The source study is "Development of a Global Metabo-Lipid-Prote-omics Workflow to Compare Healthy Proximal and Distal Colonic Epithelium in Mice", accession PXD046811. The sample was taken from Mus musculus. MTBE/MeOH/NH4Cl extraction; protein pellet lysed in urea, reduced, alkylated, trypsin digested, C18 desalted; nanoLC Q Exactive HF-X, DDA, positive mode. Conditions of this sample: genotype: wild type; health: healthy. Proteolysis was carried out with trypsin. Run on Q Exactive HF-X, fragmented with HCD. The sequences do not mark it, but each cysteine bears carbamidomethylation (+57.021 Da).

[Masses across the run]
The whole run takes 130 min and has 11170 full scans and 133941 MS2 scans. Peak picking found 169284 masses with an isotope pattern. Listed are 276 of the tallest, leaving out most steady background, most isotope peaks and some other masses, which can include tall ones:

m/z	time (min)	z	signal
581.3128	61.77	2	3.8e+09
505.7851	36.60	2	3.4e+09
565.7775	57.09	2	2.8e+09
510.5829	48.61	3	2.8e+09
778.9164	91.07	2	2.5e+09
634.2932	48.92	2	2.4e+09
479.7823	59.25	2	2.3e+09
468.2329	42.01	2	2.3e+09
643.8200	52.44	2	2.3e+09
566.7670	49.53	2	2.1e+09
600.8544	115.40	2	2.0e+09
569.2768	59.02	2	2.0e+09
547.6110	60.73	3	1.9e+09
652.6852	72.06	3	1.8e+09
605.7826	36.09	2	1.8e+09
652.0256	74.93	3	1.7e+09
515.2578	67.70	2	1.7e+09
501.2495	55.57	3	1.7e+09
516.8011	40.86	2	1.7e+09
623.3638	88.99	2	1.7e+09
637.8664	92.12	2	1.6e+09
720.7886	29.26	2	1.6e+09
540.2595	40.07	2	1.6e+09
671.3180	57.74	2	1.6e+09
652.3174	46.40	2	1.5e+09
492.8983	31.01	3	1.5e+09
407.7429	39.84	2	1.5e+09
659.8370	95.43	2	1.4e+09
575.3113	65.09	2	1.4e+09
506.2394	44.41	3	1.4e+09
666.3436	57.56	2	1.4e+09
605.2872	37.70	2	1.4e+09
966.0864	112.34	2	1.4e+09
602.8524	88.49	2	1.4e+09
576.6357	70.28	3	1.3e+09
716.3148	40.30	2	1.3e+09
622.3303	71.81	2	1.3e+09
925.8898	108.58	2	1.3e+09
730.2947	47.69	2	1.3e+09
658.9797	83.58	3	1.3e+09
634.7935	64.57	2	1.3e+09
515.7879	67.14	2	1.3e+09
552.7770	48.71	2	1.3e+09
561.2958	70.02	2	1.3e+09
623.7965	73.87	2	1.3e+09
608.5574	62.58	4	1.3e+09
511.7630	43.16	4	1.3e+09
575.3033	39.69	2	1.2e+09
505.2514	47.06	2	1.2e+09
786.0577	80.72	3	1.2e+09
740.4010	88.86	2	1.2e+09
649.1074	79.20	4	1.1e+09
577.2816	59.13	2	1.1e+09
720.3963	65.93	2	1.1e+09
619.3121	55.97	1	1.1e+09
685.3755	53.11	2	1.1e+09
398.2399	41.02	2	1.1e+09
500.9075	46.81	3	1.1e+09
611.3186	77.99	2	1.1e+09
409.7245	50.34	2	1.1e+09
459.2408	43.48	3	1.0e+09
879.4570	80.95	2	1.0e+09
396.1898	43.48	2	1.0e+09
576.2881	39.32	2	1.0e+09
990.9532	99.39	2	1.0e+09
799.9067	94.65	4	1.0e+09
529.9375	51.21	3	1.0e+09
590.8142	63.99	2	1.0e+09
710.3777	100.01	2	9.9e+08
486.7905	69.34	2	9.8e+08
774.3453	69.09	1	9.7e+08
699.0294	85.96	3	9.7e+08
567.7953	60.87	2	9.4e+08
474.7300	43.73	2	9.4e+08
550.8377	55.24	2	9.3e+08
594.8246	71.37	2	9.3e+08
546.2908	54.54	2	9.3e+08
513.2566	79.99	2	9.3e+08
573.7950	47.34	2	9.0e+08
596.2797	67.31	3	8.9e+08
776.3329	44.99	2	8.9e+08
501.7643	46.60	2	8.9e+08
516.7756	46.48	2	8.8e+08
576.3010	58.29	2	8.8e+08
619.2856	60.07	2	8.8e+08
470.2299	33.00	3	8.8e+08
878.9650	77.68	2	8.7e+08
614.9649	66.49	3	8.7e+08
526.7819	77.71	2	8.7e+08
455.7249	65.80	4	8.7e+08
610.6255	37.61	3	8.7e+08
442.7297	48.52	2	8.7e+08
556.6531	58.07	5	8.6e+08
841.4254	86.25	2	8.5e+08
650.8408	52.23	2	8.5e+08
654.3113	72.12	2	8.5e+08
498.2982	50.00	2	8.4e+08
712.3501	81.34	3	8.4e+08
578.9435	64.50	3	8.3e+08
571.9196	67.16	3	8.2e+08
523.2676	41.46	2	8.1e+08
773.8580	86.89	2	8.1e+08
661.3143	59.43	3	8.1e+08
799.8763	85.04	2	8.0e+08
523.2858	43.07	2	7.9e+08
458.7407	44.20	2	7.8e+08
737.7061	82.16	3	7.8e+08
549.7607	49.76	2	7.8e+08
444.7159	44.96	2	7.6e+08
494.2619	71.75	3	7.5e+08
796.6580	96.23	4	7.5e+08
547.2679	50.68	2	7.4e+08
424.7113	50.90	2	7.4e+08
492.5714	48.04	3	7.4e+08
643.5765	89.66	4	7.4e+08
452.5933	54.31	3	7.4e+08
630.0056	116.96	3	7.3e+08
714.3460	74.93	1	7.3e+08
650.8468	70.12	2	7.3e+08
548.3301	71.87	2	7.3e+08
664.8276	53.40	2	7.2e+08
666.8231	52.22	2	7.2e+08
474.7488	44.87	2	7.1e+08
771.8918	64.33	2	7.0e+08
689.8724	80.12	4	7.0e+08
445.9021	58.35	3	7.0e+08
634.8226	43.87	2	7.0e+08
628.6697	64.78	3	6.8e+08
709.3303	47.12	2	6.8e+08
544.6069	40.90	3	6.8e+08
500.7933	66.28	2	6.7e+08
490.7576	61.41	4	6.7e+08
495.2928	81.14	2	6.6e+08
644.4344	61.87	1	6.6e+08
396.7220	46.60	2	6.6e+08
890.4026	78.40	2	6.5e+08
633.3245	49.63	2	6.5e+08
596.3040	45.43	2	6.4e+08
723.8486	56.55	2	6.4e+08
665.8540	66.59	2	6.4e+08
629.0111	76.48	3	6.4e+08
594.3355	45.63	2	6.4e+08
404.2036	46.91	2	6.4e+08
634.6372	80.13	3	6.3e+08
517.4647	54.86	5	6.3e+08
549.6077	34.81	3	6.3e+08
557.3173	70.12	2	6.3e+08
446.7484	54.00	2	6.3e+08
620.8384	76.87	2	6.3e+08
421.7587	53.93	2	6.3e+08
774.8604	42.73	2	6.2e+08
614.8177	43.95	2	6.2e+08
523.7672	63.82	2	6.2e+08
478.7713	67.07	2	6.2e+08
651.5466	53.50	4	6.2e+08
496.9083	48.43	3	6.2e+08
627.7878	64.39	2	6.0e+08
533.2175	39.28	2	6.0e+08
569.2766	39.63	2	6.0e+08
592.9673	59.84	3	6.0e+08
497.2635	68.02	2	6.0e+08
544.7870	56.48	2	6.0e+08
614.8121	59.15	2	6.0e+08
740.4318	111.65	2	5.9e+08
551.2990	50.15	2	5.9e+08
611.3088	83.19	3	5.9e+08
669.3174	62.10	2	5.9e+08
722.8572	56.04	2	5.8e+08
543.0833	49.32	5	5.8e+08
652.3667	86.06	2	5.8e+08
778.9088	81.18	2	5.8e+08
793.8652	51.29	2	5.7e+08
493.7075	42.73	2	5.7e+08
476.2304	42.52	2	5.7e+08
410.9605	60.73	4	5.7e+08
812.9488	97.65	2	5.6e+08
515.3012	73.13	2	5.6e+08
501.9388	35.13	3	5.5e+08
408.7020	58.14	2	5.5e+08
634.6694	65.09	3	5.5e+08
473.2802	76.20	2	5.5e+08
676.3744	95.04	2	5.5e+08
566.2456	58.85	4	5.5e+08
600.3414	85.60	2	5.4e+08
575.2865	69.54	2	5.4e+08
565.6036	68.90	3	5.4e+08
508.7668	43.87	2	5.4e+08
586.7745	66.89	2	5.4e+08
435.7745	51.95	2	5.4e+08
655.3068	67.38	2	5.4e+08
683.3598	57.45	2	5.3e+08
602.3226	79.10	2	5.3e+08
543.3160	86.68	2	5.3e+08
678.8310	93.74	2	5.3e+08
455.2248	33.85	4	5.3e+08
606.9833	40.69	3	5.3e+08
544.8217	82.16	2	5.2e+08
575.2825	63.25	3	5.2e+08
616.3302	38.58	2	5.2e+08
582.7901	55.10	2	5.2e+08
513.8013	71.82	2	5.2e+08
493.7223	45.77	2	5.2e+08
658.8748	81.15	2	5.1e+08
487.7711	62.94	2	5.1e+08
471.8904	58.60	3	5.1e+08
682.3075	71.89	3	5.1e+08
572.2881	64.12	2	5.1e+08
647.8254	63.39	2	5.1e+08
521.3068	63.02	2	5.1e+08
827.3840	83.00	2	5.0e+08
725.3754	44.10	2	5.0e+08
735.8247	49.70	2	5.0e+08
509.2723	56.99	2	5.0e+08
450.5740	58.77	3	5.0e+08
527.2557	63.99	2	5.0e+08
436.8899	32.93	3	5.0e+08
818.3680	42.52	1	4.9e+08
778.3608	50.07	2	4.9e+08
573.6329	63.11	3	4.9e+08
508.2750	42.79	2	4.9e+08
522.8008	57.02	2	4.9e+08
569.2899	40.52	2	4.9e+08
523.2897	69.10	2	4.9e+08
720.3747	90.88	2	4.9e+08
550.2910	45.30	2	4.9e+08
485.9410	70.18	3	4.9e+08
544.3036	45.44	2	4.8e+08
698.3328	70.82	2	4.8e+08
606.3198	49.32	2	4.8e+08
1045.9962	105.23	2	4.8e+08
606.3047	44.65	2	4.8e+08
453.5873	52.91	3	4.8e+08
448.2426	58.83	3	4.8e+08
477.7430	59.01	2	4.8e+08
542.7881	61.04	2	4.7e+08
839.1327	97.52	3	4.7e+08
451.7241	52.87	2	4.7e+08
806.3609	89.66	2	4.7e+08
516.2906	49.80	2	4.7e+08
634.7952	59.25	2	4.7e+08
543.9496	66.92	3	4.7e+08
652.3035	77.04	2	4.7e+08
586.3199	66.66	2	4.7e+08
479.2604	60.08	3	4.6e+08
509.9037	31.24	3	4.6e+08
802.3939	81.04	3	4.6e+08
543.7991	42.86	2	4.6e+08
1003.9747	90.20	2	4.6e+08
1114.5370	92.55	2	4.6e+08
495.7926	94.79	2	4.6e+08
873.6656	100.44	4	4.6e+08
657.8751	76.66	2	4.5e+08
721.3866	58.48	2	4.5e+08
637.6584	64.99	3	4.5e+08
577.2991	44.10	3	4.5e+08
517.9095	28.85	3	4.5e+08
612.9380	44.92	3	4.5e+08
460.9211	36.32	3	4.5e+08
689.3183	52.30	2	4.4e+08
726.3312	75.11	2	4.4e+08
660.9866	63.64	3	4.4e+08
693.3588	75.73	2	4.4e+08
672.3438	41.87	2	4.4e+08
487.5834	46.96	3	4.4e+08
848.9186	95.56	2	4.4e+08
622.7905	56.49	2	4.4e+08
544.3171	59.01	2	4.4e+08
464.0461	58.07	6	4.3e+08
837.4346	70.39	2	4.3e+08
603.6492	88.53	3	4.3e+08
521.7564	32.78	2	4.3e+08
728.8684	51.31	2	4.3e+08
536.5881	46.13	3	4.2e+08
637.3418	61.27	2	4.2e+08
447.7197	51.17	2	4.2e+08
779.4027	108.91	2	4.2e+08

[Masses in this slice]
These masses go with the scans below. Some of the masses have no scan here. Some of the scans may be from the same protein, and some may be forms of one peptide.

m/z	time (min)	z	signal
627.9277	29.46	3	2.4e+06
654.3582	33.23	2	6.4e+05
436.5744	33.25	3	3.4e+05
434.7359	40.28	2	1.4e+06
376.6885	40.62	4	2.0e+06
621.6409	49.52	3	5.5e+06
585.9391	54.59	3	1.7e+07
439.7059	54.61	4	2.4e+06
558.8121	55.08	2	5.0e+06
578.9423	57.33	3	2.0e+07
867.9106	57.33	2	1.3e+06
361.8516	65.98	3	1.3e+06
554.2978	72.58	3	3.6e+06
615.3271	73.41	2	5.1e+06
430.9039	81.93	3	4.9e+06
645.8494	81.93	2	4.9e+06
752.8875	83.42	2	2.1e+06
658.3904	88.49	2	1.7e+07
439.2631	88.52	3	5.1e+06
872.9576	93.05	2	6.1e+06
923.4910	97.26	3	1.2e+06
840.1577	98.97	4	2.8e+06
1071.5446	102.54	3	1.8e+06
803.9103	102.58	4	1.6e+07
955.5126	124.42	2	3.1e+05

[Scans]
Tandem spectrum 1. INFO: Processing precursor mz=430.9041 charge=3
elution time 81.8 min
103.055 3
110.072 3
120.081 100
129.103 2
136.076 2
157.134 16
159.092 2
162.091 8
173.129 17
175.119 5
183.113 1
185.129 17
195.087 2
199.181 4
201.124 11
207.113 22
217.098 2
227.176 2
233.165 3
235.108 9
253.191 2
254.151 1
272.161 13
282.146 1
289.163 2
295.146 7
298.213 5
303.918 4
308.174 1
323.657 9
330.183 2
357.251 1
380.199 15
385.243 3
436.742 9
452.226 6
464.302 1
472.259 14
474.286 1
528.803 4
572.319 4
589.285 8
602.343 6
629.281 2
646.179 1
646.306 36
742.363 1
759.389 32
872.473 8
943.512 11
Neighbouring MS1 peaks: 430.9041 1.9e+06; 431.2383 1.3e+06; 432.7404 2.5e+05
Fragment ions: 175.119 = y1, 289.163 = y2, 452.226 = y3, 589.285 = y4, 295.146 = y4++, 646.306 = y5, 323.657 = y5++, 759.389 = y6, 380.199 = y6++, 872.473 = y7, 436.742 = y7++, 943.512 = y8, 472.259 = y8++, 528.803 = y9++, 572.319 = y10++, 235.108 = b2, 629.281 = y5-NH3, 742.363 = y6-NH3, 217.098 = b2-H2O, 330.183 = b3-H2O, 207.113 = a2, 157.134 = int IA-CO, 173.129 = int SI-CO, 183.113 = int SI-H2O, 185.129 = int IA, 195.087 = int GH, 199.181 = int IL-CO, 201.124 = int SI, 227.176 = int IL, 254.151 = int SIA-H2O, 272.161 = int SIA, 298.213 = int IAI, 308.174 = int LGH, 385.243 = int SIAI, 110.072 = imm(H), 120.081 = imm(F), 136.076 = imm(Y)
Peptide matches: {"FSIAILGHYNR": "99%"}
Protein: Integrin alpha-1 (Itga1, Q3V3R4)

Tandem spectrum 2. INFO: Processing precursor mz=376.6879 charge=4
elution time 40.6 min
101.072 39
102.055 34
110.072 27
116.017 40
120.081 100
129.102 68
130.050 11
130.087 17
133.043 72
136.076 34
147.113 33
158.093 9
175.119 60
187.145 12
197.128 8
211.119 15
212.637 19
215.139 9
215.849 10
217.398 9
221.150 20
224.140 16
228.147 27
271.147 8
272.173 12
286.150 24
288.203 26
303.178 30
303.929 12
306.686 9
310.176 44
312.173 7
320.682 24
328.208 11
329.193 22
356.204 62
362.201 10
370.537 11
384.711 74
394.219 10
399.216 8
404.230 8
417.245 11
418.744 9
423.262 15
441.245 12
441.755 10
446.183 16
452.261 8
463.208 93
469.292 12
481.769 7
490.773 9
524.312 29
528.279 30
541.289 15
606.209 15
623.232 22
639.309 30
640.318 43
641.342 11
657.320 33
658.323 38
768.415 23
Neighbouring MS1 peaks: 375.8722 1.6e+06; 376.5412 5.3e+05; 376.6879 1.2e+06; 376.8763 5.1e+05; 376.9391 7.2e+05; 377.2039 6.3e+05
Fragment ions: 175.119 = y1, 303.178 = y2, 463.208 = y3, 394.219 = b4, 541.289 = b5, 271.147 = b5++, 320.682 = b6++, 768.415 = b7, 384.711 = b7++, 158.093 = y1-NH3, 286.150 = y2-NH3, 446.183 = y3-NH3, 606.209 = y4-NH3, 120.081 = b3-H2O++, 101.072 = imm(Q), 110.072 = imm(H), 133.043 = imm(C(cam))
Peptide matches: {"KGAHFVQLCCQR": "99%"}
Protein: Methylcrotonoyl-CoA carboxylase beta chain, mitochondrial (Mccc2, Q3ULD5)

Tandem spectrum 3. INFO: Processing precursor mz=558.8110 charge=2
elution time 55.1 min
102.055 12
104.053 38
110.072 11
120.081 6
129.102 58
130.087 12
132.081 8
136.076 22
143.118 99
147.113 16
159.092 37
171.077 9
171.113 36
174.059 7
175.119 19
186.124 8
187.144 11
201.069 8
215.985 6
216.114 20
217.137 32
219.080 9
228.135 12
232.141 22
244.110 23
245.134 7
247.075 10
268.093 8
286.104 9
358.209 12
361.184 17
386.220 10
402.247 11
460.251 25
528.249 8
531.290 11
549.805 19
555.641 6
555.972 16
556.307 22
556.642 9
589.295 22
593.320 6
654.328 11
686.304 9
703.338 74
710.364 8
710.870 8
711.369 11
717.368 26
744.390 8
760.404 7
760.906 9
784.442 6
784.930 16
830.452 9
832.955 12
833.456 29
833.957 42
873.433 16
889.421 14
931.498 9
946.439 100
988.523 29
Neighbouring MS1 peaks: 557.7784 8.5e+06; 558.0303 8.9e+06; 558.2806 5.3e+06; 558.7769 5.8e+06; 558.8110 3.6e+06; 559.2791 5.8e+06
Fragment ions: 175.119 = y1, 402.247 = y4, 531.290 = y5, 717.368 = y6, 830.452 = y7, 931.498 = y8, 988.523 = y9, 186.124 = b2, 549.805 = prec-H2O++, 102.055 = imm(E), 159.092 = imm(W)
Peptide matches: {"KGTLWEGGIR": "90%"}
Protein: Arylsulfatase B (Arsb, P50429)

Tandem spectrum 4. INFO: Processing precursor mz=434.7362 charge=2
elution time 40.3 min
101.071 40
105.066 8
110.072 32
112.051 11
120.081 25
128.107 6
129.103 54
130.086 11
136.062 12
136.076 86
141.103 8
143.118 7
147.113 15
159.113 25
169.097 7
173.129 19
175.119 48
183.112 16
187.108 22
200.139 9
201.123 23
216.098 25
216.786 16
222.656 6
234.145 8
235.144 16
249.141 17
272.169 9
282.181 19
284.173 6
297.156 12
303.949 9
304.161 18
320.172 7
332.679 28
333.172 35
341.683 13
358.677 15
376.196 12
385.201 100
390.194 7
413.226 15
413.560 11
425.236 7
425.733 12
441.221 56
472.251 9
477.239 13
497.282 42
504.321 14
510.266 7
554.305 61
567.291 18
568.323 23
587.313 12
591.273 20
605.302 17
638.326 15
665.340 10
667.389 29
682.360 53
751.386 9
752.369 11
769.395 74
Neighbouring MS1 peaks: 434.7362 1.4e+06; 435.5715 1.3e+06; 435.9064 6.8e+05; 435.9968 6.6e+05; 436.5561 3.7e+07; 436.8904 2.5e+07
Fragment ions: 175.119 = y1, 304.161 = y2, 441.221 = y3, 554.305 = y4, 682.360 = y5, 341.683 = y5++, 769.395 = y6, 385.201 = y6++, 187.108 = b2, 665.340 = y5-NH3, 332.679 = y5-H2O++, 333.172 = y5-NH3++, 751.386 = y6-H2O, 752.369 = y6-NH3, 376.196 = y6-H2O++, 169.097 = b2-H2O, 297.156 = b3-H2O, 159.113 = a2, 425.733 = prec-H2O++, 216.098 = int SQ, 101.071 = imm(Q), 110.072 = imm(H)
Peptide matches: {"VSQLHER": "99%"}
Protein: Methylcrotonoyl-CoA carboxylase beta chain, mitochondrial (Mccc2, Q3ULD5)

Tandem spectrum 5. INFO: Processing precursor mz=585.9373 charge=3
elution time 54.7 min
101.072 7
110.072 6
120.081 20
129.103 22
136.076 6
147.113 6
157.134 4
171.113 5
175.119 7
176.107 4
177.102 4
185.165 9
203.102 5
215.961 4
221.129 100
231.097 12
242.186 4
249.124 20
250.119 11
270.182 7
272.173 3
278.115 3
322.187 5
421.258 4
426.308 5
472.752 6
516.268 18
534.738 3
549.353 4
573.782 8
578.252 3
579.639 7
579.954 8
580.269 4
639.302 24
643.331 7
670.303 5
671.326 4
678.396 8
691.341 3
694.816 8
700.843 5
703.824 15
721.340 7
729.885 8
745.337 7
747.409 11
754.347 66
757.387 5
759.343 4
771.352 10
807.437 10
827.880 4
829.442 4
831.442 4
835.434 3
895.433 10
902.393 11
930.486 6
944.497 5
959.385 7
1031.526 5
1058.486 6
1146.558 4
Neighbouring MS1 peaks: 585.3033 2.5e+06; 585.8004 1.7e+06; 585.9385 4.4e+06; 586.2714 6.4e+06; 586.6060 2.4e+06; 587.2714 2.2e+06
Fragment ions: 175.119 = y1, 322.187 = y2, 421.258 = y3, 549.353 = y4, 678.396 = y5, 807.437 = y6, 944.497 = y7, 472.752 = y7++, 1031.526 = y8, 516.268 = y8++, 1146.558 = y9, 573.782 = y9++, 639.302 = y10++, 703.824 = y11++, 754.347 = y12++, 827.880 = y13++, 249.124 = b2, 694.816 = y11-H2O++, 745.337 = y12-H2O++, 221.129 = a2, 580.269 = prec-NH3+++, 203.102 = int TE-CO, 231.097 = int TE, 110.072 = imm(H), 120.081 = imm(F)
Peptide matches: {"TFTEMDSHEEKVFR": "99%"}
Protein: Coatomer subunit delta (Arcn1, Q5XJY5)

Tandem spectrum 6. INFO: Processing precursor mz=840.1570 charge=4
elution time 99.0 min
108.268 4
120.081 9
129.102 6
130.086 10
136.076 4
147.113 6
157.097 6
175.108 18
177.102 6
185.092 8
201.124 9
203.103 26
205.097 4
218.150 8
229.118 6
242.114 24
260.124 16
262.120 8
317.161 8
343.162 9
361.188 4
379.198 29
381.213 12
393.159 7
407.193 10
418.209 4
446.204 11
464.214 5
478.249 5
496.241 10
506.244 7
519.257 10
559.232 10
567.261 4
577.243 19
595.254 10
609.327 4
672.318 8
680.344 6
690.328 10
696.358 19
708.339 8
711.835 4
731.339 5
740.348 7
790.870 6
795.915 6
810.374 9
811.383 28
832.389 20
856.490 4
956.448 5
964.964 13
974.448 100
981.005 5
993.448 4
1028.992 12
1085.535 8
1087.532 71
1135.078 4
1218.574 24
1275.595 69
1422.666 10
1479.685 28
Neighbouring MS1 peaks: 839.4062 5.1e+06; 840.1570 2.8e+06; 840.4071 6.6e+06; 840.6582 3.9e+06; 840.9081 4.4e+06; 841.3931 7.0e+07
Fragment ions: 147.113 = y1, 680.344 = y13++, 964.964 = y18++, 1028.992 = y20++, 1085.535 = y21++, 1135.078 = y22++, 229.118 = b2, 343.162 = b3, 129.102 = y1-H2O, 130.086 = y1-NH3, 956.448 = y18-NH3++, 201.124 = a2, 120.081 = imm(F), 136.076 = imm(Y)
Peptide matches: {"DLNVDGFNDVVIGAPLEDDHAGAVYIYHGSGK": "90%"}
Protein: Integrin alpha-1 (Itga1, Q3V3R4)

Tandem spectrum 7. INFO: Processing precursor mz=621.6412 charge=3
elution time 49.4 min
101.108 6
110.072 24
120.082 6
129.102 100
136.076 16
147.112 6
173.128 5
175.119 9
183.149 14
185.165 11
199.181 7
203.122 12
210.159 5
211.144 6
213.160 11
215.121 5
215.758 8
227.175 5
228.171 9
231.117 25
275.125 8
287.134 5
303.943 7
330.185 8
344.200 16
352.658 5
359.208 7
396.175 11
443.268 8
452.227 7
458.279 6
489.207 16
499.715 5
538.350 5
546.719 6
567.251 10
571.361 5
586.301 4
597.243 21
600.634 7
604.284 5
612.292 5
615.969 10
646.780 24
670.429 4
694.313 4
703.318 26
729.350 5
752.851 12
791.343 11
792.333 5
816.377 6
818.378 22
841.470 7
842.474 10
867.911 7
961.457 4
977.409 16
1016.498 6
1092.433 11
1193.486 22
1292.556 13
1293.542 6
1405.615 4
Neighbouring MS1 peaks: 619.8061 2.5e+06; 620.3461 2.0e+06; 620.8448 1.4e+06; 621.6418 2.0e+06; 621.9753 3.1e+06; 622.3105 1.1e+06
Fragment ions: 175.119 = y1, 452.227 = y3, 567.251 = y4, 352.658 = y5++, 791.343 = y6, 396.175 = y6++, 977.409 = y8, 489.207 = y8++, 1092.433 = y9, 546.719 = y9++, 1193.486 = y10, 597.243 = y10++, 1292.556 = y11, 646.780 = y11++, 1405.615 = y12, 703.318 = y12++, 752.851 = y13++, 818.378 = y14++, 867.911 = y15++, 228.171 = b2, 359.208 = b3, 458.279 = b4, 571.361 = b5, 670.429 = b6, 275.125 = y4-H2O++, 694.313 = y12-H2O++, 210.159 = b2-H2O, 211.144 = b2-NH3, 101.108 = a1, 615.969 = prec-NH3+++, 185.165 = int VI-CO, 203.122 = int VM-CO, 213.160 = int VI, 231.117 = int VM, 330.185 = int VMV, 344.200 = int MVI, 443.268 = int VMVI, 110.072 = imm(H), 136.076 = imm(Y)
Peptide matches: {"KVMVIVTDGESHDNYR": "99%"}
Protein: Integrin alpha-1 (Itga1, Q3V3R4)

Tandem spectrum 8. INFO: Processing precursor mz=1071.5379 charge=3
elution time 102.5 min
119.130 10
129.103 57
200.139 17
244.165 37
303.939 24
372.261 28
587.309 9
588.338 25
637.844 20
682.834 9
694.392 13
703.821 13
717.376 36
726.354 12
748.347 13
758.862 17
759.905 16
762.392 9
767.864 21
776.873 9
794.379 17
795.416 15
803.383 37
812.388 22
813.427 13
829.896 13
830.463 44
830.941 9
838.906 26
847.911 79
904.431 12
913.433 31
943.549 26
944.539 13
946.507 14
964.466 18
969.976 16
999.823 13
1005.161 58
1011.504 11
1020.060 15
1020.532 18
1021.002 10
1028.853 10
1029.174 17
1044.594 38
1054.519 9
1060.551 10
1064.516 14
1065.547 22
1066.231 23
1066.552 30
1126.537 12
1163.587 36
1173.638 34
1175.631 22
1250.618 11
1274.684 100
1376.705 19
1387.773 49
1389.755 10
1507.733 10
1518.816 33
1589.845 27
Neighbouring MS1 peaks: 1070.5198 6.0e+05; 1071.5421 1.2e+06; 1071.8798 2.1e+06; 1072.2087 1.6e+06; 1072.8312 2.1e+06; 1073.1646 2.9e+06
Fragment ions: 244.165 = y2, 372.261 = y3, 588.338 = y5, 717.376 = y6, 830.463 = y7, 943.549 = y8, 1044.594 = y9, 1173.638 = y10, 1274.684 = y11, 637.844 = y11++, 1387.773 = y12, 694.392 = y12++, 1518.816 = y13, 759.905 = y13++, 1589.845 = y14, 830.941 = y15++, 1005.161 = y31+++, 200.139 = b2, 762.392 = b8, 1064.516 = b12, 1163.587 = b13, 1250.618 = b14, 682.834 = b16++, 726.354 = b17++, 776.873 = b18++, 812.388 = b19++, 847.911 = b20++, 913.433 = b21++, 969.976 = b22++, 129.103 = y1-H2O, 813.427 = y7-NH3, 1066.552 = y21-NH3++, 767.864 = b18-H2O++, 803.383 = b19-H2O++, 838.906 = b20-H2O++, 904.431 = b21-H2O++, 1011.504 = b23-H2O++, 1126.537 = b25-H2O++, 1065.547 = prec-H2O+++
Peptide matches: {"KAPGFGGFGSSAVSGGSTAAMITETIIETDKPK": "90%"}
Protein: Coatomer subunit delta (Arcn1, Q5XJY5)

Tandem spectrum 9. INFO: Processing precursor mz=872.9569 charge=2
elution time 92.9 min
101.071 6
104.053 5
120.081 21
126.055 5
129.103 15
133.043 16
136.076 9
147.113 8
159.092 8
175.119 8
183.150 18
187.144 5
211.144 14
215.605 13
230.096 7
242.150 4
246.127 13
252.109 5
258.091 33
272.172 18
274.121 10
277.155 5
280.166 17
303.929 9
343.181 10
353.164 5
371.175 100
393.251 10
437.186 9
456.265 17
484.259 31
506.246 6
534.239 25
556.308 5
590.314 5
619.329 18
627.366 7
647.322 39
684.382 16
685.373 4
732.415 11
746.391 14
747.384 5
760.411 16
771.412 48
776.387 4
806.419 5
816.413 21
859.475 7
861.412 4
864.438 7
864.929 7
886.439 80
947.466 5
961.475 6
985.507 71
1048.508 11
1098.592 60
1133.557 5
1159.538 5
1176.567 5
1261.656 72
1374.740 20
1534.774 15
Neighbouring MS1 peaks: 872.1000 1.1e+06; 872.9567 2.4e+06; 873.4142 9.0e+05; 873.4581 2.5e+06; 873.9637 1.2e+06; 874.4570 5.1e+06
Fragment ions: 175.119 = y1, 272.172 = y2, 684.382 = y7, 771.412 = y8, 886.439 = y9, 985.507 = y10, 1098.592 = y11, 1261.656 = y12, 1374.740 = y13, 1534.774 = y14, 816.413 = y15++, 211.144 = b2, 371.175 = b3, 484.259 = b4, 647.322 = b5, 760.411 = b6, 859.475 = b7, 353.164 = b3-H2O, 183.150 = a2, 343.181 = a3, 456.265 = a4, 619.329 = a5, 732.415 = a6, 864.438 = prec-NH3++, 230.096 = int PC-CO, 246.127 = int CI-CO, 258.091 = int PC, 274.121 = int CI, 277.155 = int IY, 437.186 = int CIY, 534.239 = int PCIY, 746.391 = int PCIYLV, 133.043 = imm(C(cam)), 136.076 = imm(Y)
Peptide matches: {"LPCIYLVDSGGANLPR": "99%"}
Protein: Methylcrotonoyl-CoA carboxylase beta chain, mitochondrial (Mccc2, Q3ULD5)
Probably mixed in: FDGWDKVVFNTMQSGQWGKEEK (3+), giving 147.113 = y1, 590.314 = y5, 947.466 = b8, 961.475 = y8, 1048.508 = y9, 1176.567 = y10

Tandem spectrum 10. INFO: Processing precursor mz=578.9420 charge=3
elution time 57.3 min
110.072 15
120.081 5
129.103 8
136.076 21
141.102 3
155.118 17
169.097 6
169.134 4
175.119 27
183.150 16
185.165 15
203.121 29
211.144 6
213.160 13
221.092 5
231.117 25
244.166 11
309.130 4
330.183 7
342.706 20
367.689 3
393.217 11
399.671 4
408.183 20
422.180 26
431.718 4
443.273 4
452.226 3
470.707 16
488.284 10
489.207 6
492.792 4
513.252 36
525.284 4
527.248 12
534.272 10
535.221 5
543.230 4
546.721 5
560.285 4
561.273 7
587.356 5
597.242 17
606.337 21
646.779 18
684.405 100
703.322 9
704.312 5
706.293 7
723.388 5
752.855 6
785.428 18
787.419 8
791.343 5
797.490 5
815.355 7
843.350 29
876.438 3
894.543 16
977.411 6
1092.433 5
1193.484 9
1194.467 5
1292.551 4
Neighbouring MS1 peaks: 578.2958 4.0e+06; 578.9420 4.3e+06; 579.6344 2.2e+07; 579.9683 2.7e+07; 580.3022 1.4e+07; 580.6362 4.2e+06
Against scan 7, the neutral mass is about 128.10 Da lighter. The peaks in common include that scan's y9, y9++, y10, y10++, y11, y11++, y12++ and y13++. Shifted by that mass: scan 7's b3 to 231.117 (b2 here), b4 to 330.183 (b3 here), b5 to 443.273 (b4 here).
Fragment ions: 175.119 = y1, 452.226 = y3, 704.312 = y5, 791.343 = y6, 977.411 = y8, 489.207 = y8++, 1092.433 = y9, 546.721 = y9++, 1193.484 = y10, 597.242 = y10++, 1292.551 = y11, 646.779 = y11++, 703.322 = y12++, 752.855 = y13++, 231.117 = b2, 330.183 = b3, 443.273 = b4, 203.121 = a2, 110.072 = imm(H), 136.076 = imm(Y)
Peptide matches: {"VMVIVTDGESHDNYR": "99%"}
Protein: Integrin alpha-1 (Itga1, Q3V3R4)
Probably mixed in: YGAHNYHPLPVALER (3+), giving 221.092 = b2, 488.284 = y4, 543.230 = b5, 587.356 = y5, 684.405 = y6, 706.293 = b6, 797.490 = y7, 843.350 = b7, 894.543 = y8

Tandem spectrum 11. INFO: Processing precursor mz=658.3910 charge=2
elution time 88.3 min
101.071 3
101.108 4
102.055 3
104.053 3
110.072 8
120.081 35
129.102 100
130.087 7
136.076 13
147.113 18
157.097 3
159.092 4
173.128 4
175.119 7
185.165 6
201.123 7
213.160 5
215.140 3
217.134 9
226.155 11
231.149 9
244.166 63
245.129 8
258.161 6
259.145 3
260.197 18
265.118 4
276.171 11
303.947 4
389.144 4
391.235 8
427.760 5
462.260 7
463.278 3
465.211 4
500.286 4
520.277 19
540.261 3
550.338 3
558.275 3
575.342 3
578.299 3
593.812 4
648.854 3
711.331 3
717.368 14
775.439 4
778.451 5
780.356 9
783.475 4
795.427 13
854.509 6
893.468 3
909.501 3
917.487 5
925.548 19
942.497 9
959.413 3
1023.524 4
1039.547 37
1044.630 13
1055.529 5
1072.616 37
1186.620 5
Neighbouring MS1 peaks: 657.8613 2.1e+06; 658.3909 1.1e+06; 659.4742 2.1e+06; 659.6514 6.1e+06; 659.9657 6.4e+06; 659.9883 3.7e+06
Fragment ions: 147.113 = y1, 244.166 = y2, 391.235 = y3, 500.286 = b4, 783.475 = b7, 854.509 = b8, 427.760 = b8++, 925.548 = b9, 463.278 = b9++, 1072.616 = b10, 129.102 = y1-H2O, 130.087 = y1-NH3, 226.155 = y2-H2O, 101.108 = imm(K), 102.055 = imm(E), 120.081 = imm(F)
Peptide matches: {"TRIEGLLAAFPK": "99%"}
Protein: Coatomer subunit delta (Arcn1, Q5XJY5)
Probably mixed in: KFPFGYISDLK (2+), giving 260.197 = y2, 276.171 = b2, 462.260 = y4, 575.342 = y5, 795.427 = y7, 942.497 = y8, 1039.547 = y9, 1186.620 = y10

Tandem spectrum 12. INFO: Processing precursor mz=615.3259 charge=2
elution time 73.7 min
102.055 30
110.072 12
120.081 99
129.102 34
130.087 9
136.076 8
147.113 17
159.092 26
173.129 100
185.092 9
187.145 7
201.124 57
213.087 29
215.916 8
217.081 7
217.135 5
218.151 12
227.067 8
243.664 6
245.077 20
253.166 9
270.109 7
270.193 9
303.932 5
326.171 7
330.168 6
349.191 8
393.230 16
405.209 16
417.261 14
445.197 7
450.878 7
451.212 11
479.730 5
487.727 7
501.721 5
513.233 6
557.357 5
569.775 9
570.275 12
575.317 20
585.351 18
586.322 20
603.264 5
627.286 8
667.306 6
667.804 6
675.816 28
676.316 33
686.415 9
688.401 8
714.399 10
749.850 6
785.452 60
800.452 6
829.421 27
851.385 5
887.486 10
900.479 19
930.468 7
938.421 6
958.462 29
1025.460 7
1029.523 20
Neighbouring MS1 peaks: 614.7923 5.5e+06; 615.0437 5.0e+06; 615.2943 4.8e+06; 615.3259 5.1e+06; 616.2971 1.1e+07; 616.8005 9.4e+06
Fragment ions: 147.113 = y1, 405.209 = y4, 575.317 = y6, 688.401 = y7, 785.452 = y8, 393.230 = y8++, 900.479 = y9, 1029.523 = y10, 201.124 = b2, 330.168 = b3, 445.197 = b4, 129.102 = y1-H2O, 130.087 = y1-NH3, 173.129 = a2, 326.171 = int DPL, 102.055 = imm(E)
Peptide matches: {"SLEDPLGINSGK": "99%"}
Protein: Integrin alpha-1 (Itga1, Q3V3R4)
Probably mixed in: LRFPAEDEFPDLSSHNNHMAK (4+), giving 218.151 = y2, 270.193 = b2, 349.191 = y3, 417.261 = b3, 585.351 = b5, 714.399 = b6, 829.421 = b7, 938.421 = y8, 958.462 = b8, 1025.460 = y9

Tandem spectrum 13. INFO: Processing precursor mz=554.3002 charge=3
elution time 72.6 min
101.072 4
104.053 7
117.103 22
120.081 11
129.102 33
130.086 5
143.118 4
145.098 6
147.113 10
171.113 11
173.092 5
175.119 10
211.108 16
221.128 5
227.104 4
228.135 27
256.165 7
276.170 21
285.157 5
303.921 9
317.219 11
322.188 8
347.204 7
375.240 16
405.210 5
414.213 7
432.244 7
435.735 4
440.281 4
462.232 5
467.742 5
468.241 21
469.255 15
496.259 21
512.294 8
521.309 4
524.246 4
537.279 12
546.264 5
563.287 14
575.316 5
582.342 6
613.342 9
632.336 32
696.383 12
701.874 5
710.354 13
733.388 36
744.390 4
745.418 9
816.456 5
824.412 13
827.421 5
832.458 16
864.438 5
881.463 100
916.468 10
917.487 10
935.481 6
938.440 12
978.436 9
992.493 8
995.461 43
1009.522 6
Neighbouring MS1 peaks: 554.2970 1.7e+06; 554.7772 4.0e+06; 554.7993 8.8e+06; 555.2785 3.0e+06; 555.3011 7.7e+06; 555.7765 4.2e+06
Fragment ions: 175.119 = y1, 347.204 = y3, 462.232 = y4, 575.316 = y5, 632.336 = y6, 745.418 = y7, 816.456 = y8, 512.294 = b5, 613.342 = b6, 744.390 = b7, 916.468 = b9, 827.421 = b8-H2O, 414.213 = b8-H2O++, 101.072 = imm(Q), 104.053 = imm(M)
Peptide matches: {"RGGLQTMTALGIDTAR": "99%"}
Protein: Integrin alpha-1 (Itga1, Q3V3R4)
Probably mixed in: IGNNFMDGLK (2+), giving 147.113 = y1, 171.113 = b2, 285.157 = b3, 317.219 = y3, 432.244 = y4, 546.264 = b5, 563.287 = y5, 710.354 = y6, 938.440 = y8, 995.461 = y9

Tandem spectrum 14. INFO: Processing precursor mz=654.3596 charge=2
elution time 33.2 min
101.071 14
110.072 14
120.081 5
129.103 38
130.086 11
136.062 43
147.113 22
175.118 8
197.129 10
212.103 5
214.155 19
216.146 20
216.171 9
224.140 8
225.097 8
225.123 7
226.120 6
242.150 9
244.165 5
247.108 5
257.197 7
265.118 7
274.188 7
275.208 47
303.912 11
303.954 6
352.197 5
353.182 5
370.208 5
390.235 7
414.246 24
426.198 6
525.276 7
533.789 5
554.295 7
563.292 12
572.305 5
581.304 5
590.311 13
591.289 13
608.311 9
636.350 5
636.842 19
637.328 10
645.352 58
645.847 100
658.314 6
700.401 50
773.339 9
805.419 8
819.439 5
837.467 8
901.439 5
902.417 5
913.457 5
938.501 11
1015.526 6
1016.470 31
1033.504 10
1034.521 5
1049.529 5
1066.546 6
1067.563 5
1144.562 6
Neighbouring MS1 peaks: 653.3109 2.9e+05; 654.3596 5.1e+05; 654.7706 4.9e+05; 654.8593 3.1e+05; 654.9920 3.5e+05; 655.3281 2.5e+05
Fragment ions: 147.113 = y1, 275.208 = y2, 390.235 = y3, 700.401 = y6, 837.467 = y7, 938.501 = y8, 1066.546 = y9, 533.789 = y9++, 242.150 = b2, 370.208 = b3, 608.311 = b5, 353.182 = b6++, 1033.504 = b9, 581.304 = b10++, 129.103 = y1-H2O, 130.086 = y1-NH3, 257.197 = y2-H2O, 819.439 = y7-H2O, 1049.529 = y9-NH3, 525.276 = y9-NH3++, 224.140 = b2-H2O, 225.123 = b2-NH3, 352.197 = b3-H2O, 590.311 = b5-H2O, 591.289 = b5-NH3, 901.439 = b8-NH3, 1016.470 = b9-NH3, 1144.562 = b10-NH3, 572.305 = b10-H2O++, 101.071 = a1, 214.155 = a2, 645.352 = prec-H2O++, 645.847 = prec-NH3++, 212.103 = int PN, 426.198 = int PNVD, 554.295 = int PNVDK, 110.072 = imm(H)
Peptide matches: {"QLQTHPNVDKK": "99%"}
Protein: Coatomer subunit delta (Arcn1, Q5XJY5)

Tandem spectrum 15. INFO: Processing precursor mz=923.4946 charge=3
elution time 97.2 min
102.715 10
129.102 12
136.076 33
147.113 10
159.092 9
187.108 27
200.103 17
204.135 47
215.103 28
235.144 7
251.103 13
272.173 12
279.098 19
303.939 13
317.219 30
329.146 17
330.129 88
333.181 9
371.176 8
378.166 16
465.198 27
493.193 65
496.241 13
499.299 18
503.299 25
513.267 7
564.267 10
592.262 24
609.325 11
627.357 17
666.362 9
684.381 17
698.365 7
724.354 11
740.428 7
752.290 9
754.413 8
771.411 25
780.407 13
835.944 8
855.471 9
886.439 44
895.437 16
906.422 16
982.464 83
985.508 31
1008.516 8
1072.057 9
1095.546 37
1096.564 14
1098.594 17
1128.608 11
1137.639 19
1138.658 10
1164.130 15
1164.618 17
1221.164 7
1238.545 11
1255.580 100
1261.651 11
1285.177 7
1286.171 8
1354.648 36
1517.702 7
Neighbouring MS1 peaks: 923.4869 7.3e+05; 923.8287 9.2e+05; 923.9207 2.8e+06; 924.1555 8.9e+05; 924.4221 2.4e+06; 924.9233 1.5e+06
Compared with scan 9, the neutral mass is about 1023.56 Da heavier. Recurring here: scan 9's y2, y7, y8, y9, y10, y11 and y12.
Fragment ions: 272.173 = y2, 499.299 = y4, 627.357 = y6, 684.381 = y7, 771.411 = y8, 886.439 = y9, 985.508 = y10, 1098.594 = y11, 1261.651 = y12, 1072.057 = y19++, 1128.608 = y20++, 1164.130 = y21++, 1285.177 = y23++, 200.103 = b2, 329.146 = b3, 513.267 = b5, 754.413 = b7, 1137.639 = b10, 835.944 = b14++, 496.241 = b5-NH3, 609.325 = b6-NH3, 371.176 = int LPC, 136.076 = imm(Y)
Peptide matches: {"AQEIALQNRLPCIYLVDSGGANLPR": "90%"}
Protein: Methylcrotonoyl-CoA carboxylase beta chain, mitochondrial (Mccc2, Q3ULD5)
Probably mixed in: DVDYVCISDNYWLGK (2+), giving 147.113 = y1, 204.135 = y2, 215.103 = b2, 317.219 = y3, 330.129 = b3, 493.193 = b4, 503.299 = y4, 592.262 = b5, 666.362 = y5, 752.290 = b6, 780.407 = y6, 895.437 = y7, 982.464 = y8, 1095.546 = y9, 1255.580 = y10, 1354.648 = y11, 1517.702 = y12

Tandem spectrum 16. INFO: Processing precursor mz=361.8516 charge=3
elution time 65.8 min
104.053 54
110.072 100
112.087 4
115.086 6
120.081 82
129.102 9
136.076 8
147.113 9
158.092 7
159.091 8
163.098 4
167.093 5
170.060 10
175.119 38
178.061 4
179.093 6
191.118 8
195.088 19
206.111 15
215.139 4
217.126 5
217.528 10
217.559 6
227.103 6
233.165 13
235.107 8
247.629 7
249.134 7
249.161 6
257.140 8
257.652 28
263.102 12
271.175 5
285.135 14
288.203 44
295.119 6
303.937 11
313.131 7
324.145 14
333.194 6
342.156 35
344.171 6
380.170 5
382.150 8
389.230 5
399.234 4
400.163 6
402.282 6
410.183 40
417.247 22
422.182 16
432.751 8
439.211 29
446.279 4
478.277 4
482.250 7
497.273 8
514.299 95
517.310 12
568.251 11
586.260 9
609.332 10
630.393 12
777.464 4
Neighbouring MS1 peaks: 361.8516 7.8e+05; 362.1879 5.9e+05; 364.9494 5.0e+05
Fragment ions: 175.119 = y1, 288.203 = y2, 417.247 = y3, 514.299 = y4, 257.652 = y4++, 195.088 = b2, 342.156 = b3, 439.211 = b4, 158.092 = y1-NH3, 271.175 = y2-NH3, 399.234 = y3-H2O, 497.273 = y4-NH3, 324.145 = b3-H2O, 167.093 = a2, 227.103 = int PE, 257.140 = int HF-CO, 285.135 = int HF, 104.053 = imm(M), 110.072 = imm(H), 112.087 = imm(R-NH3), 120.081 = imm(F)
Peptide matches: {"GHFPMPELR": "99%"}
Protein: Integrin alpha-1 (Itga1, Q3V3R4)

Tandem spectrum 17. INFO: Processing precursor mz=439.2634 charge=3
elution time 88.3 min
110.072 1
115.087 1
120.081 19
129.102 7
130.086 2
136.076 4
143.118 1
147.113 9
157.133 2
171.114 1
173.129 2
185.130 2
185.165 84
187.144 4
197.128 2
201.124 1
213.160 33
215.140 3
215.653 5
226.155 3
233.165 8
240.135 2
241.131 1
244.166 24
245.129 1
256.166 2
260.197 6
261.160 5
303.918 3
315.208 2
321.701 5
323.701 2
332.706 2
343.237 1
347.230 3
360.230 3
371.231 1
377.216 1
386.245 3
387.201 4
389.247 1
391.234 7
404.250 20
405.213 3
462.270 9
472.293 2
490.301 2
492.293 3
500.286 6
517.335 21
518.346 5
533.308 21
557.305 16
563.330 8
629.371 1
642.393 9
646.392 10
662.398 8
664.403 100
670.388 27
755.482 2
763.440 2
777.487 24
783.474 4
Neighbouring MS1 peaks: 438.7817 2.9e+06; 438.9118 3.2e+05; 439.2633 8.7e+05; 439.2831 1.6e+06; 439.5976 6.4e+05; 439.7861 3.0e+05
The same neutral mass as scan 11, in a different charge state and at about the same time. Shared peaks include scan 11's b4, b7, y1, y2 and y3.
Fragment ions: 147.113 = y1, 244.166 = y2, 391.234 = y3, 462.270 = y4, 533.308 = y5, 646.392 = y6, 323.701 = y6++, 500.286 = b4, 557.305 = b5, 670.388 = b6, 783.474 = b7, 129.102 = y1-H2O, 130.086 = y1-NH3, 226.155 = y2-H2O, 629.371 = y6-NH3, 241.131 = b2-NH3, 642.393 = a6, 755.482 = a7, 256.166 = int LAA, 387.201 = int AAFP, 120.081 = imm(F)
Peptide matches: {"TRIEGLLAAFPK": "99%"}
Protein: Coatomer subunit delta (Arcn1, Q5XJY5)
Probably mixed in: VLFLGSLK (2+), giving 213.160 = b2, 260.197 = y2, 347.230 = y3, 360.230 = b3, 404.250 = y4, 517.335 = y5, 664.403 = y6, 777.487 = y7

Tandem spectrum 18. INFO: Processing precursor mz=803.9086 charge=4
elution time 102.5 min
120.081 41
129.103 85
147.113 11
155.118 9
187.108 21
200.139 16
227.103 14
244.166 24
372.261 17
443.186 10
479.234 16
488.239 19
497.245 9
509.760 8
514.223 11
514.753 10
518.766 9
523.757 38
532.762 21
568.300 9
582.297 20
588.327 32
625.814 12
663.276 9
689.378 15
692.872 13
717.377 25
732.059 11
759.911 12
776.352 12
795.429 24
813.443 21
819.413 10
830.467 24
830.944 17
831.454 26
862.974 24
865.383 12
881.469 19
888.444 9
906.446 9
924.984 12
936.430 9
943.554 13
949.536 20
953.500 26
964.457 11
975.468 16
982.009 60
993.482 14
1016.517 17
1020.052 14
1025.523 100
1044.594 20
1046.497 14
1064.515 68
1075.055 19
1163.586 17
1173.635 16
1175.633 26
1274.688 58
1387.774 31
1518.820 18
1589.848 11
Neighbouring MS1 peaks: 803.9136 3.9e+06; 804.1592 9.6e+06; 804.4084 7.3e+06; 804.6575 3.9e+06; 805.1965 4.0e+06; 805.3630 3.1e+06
The same neutral mass as scan 8, in a different charge state and at about the same time. Recurring here: that scan's y9, y10, y11, y12, y13, y13++, y14 and y15++.
Fragment ions: 147.113 = y1, 244.166 = y2, 372.261 = y3, 588.327 = y5, 717.377 = y6, 830.467 = y7, 943.554 = y8, 1044.594 = y9, 1173.635 = y10, 1274.688 = y11, 1387.774 = y12, 1518.820 = y13, 759.911 = y13++, 1589.848 = y14, 795.429 = y14++, 830.944 = y15++, 881.469 = y16++, 924.984 = y17++, 953.500 = y18++, 982.009 = y19++, 1025.523 = y20++, 1075.055 = y21++, 200.139 = b2, 819.413 = b9, 906.446 = b10, 993.482 = b11, 497.245 = b11++, 1064.515 = b12, 532.762 = b12++, 1163.586 = b13, 582.297 = b13++, 625.814 = b14++, 129.103 = y1-H2O, 813.443 = y7-NH3, 1016.517 = y20-H2O++, 888.444 = b10-H2O, 975.468 = b11-H2O, 488.239 = b11-H2O++, 1046.497 = b12-H2O, 523.757 = b12-H2O++, 187.108 = int VS, 120.081 = imm(F)
Peptide matches: {"KAPGFGGFGSSAVSGGSTAAMITETIIETDKPK": "99%"}
Protein: Coatomer subunit delta (Arcn1, Q5XJY5)

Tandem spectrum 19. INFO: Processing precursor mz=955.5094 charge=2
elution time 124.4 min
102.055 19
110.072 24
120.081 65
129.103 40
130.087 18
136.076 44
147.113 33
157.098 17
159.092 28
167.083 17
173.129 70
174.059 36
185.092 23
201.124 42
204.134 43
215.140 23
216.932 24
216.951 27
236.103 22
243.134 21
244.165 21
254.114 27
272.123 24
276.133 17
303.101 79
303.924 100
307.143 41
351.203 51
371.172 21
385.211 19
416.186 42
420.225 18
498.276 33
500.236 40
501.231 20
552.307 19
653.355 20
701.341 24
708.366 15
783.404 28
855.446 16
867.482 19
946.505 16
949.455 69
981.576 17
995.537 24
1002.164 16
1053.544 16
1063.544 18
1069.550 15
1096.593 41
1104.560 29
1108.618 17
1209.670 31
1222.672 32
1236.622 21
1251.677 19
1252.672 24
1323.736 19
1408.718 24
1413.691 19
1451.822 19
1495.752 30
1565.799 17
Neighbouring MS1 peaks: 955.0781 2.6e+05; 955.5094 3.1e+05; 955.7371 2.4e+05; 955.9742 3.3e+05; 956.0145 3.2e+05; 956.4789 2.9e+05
Fragment ions: 147.113 = y1, 204.134 = y2, 351.203 = y3, 498.276 = y4, 981.576 = y8, 1096.593 = y9, 1209.670 = y10, 1451.822 = y12, 855.446 = y14++, 201.124 = b2, 701.341 = b6, 129.103 = y1-H2O, 130.087 = y1-NH3, 173.129 = a2, 946.505 = prec-H2O++, 102.055 = imm(E), 120.081 = imm(F)
Peptide matches: {"LSEEELLDKLEIFFGK": "99%"}
Protein: Interferon-induced 35 kDa protein homolog (Ifi35, Q9D8C4)

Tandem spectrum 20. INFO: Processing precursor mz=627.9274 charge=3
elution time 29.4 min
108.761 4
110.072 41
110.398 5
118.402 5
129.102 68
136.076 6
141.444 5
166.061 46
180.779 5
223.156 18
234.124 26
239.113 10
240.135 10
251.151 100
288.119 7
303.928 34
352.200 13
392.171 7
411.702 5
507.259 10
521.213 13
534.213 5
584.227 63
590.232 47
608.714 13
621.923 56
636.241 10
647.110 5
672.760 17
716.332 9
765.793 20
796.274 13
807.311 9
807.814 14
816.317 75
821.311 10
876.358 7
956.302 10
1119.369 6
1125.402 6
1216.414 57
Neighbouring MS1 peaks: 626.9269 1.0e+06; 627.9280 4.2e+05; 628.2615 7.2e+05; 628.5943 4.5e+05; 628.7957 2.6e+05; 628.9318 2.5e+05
Fragment ions: 392.171 = y3, 521.213 = y4, 636.241 = y5, 796.274 = y6, 956.302 = y7, 1119.369 = y8, 1216.414 = y9, 608.714 = y9++, 672.760 = y10++, 765.793 = y12++, 816.317 = y13++, 590.232 = y14+++, 251.151 = b2, 352.200 = b3, 807.311 = y13-H2O++, 223.156 = a2, 621.923 = prec-H2O+++, 239.113 = int HT, 288.119 = int TGE, 110.072 = imm(H), 136.076 = imm(Y), 807.814 = y13-H2O++ isotope
Peptide matches: {"IHTGEKPYCCDECGR": "99%"}
Protein: Zinc finger protein 22 (Znf22, Q9ERU3)

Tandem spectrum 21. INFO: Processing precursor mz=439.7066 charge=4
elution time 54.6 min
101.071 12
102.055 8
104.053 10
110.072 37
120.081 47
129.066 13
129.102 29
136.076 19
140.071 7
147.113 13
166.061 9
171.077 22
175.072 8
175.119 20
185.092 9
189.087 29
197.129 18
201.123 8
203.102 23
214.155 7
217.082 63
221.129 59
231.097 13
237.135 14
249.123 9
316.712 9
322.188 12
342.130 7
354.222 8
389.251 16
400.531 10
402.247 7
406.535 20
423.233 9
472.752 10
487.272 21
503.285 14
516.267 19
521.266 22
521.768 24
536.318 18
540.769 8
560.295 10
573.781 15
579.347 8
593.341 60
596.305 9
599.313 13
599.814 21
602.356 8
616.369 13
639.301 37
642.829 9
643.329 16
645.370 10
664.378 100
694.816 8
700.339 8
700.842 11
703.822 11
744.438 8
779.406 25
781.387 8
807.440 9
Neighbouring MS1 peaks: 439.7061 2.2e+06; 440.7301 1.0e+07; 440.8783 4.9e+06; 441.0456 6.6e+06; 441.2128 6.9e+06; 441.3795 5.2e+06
Same neutral mass as scan 5, in a different charge state and at about the same time. Shared peaks include scan 5's y1, y2, y6, y7++, y8++, y9++, y10++ and y11++.
Fragment ions: 175.119 = y1, 322.188 = y2, 807.440 = y6, 472.752 = y7++, 516.267 = y8++, 573.781 = y9++, 639.301 = y10++, 703.822 = y11++, 249.123 = b2, 694.816 = y11-H2O++, 221.129 = a2, 102.055 = imm(E), 104.053 = imm(M), 110.072 = imm(H), 120.081 = imm(F)
Peptide matches: {"TFTEMDSHEEKVFR": "99%"}
Protein: Coatomer subunit delta (Arcn1, Q5XJY5)

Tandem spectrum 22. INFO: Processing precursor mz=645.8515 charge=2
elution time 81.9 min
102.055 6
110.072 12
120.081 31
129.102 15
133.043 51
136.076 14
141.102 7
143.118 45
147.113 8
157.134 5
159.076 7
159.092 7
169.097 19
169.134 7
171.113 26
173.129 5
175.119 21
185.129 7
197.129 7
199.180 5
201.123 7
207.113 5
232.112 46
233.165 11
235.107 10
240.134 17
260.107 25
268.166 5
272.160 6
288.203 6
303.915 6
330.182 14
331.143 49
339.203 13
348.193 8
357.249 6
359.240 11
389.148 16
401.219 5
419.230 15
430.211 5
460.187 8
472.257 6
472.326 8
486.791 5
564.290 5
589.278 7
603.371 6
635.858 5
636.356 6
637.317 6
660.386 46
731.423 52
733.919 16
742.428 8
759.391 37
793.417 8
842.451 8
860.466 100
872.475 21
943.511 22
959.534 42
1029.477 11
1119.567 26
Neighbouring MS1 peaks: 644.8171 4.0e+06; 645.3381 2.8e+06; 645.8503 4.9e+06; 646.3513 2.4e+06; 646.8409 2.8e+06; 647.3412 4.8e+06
The same neutral mass as scan 1, at another charge and at about the same time. Recurring here: that scan's b2, y1, y6, y7, y8 and y8++.
Fragment ions: 175.119 = y1, 759.391 = y6, 872.475 = y7, 943.511 = y8, 472.257 = y8++, 235.107 = b2, 348.193 = b3, 419.230 = b4, 330.182 = b3-H2O, 401.219 = b4-H2O, 207.113 = a2, 272.160 = int SIA, 110.072 = imm(H), 120.081 = imm(F), 136.076 = imm(Y)
Peptide matches: {"FSIAILGHYNR": "99%"}
Protein: Integrin alpha-1 (Itga1, Q3V3R4)
Probably mixed in: AVCVEAGMIALR (2+), giving 171.113 = b2, 288.203 = y2, 331.143 = b3, 359.240 = y3, 430.211 = b4, 472.326 = y4, 660.386 = y6, 731.423 = y7, 860.466 = y8, 959.534 = y9, 1119.567 = y10

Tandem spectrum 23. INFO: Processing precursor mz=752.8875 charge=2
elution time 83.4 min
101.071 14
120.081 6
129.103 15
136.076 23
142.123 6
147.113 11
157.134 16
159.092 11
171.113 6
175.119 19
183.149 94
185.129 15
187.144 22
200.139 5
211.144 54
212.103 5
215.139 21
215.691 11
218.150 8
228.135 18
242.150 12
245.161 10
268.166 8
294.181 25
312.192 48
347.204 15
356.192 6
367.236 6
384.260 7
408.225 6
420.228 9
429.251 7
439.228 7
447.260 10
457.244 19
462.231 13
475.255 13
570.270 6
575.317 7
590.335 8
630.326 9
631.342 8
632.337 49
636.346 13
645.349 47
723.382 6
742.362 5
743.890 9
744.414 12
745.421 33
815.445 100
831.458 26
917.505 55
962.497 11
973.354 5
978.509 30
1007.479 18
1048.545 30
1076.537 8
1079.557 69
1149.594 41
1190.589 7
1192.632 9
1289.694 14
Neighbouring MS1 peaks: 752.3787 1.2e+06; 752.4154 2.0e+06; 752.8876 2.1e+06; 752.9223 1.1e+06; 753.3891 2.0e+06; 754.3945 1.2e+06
Against scan 13, the neutral mass is about 156.12 Da lighter. Shared peaks include scan 13's y1, y3, y4, y5, y6 and y7.
Fragment ions: 175.119 = y1, 347.204 = y3, 462.231 = y4, 575.317 = y5, 632.337 = y6, 745.421 = y7, 917.505 = y9, 1048.545 = y10, 1149.594 = y11, 228.135 = b3, 356.192 = b4, 457.244 = b5, 630.326 = y12-H2O++, 439.228 = b5-H2O, 570.270 = b6-H2O, 742.362 = b8-H2O, 200.139 = a3, 743.890 = prec-H2O++, 242.150 = int ALG, 101.071 = imm(Q)
Peptide matches: {"GGLQTMTALGIDTAR": "90%"}
Protein: Integrin alpha-1 (Itga1, Q3V3R4)

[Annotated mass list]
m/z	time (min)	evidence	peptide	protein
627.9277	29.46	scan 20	IHTGEKPYCCDECGR	Znf22
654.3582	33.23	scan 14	QLQTHPNVDKK	Arcn1
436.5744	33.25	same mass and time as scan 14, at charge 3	QLQTHPNVDKK	Arcn1
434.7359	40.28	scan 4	VSQLHER	Mccc2
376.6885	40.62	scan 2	KGAHFVQLCCQR	Mccc2
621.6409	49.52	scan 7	KVMVIVTDGESHDNYR	Itga1
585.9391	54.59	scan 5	TFTEMDSHEEKVFR	Arcn1
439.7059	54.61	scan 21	TFTEMDSHEEKVFR	Arcn1
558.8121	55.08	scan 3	KGTLWEGGIR	Arsb
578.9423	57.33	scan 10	VMVIVTDGESHDNYR	Itga1
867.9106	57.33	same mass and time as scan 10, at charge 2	VMVIVTDGESHDNYR	Itga1
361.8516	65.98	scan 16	GHFPMPELR	Itga1
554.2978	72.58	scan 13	RGGLQTMTALGIDTAR	Itga1
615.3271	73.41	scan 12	SLEDPLGINSGK	Itga1
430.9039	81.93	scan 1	FSIAILGHYNR	Itga1
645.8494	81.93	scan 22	FSIAILGHYNR	Itga1
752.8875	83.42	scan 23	GGLQTMTALGIDTAR	Itga1
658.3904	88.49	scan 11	TRIEGLLAAFPK	Arcn1
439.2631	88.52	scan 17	TRIEGLLAAFPK	Arcn1
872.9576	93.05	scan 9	LPCIYLVDSGGANLPR	Mccc2
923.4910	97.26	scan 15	AQEIALQNRLPCIYLVDSGGANLPR	Mccc2
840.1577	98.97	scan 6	DLNVDGFNDVVIGAPLEDDHAGAVYIYHGSGK	Itga1
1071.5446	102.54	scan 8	KAPGFGGFGSSAVSGGSTAAMITETIIETDKPK	Arcn1
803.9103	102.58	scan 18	KAPGFGGFGSSAVSGGSTAAMITETIIETDKPK	Arcn1
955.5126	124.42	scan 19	LSEEELLDKLEIFFGK	Ifi35

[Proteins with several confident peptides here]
- Scans 1, 6, 7, 10, 12, 13, 16, 22 and 23: 8 peptides of Integrin alpha-1 (Itga1, Q3V3R4). These scans cover residues 243-258, 274-289, 305-315, 579-610, 992-1000 and 1033-1044 of its 1179 residues.
- Scans 2, 4, 9 and 15: 4 peptides of Methylcrotonoyl-CoA carboxylase beta chain, mitochondrial (Mccc2, Q3ULD5). These scans cover residues 53-59, 156-180 and 383-394 of its 563 residues.
- Scans 5, 8, 11, 14, 17, 18 and 21: 4 peptides of Coatomer subunit delta (Arcn1, Q5XJY5). These scans cover residues 27-38, 132-145, 179-211 and 326-336 of its 511 residues.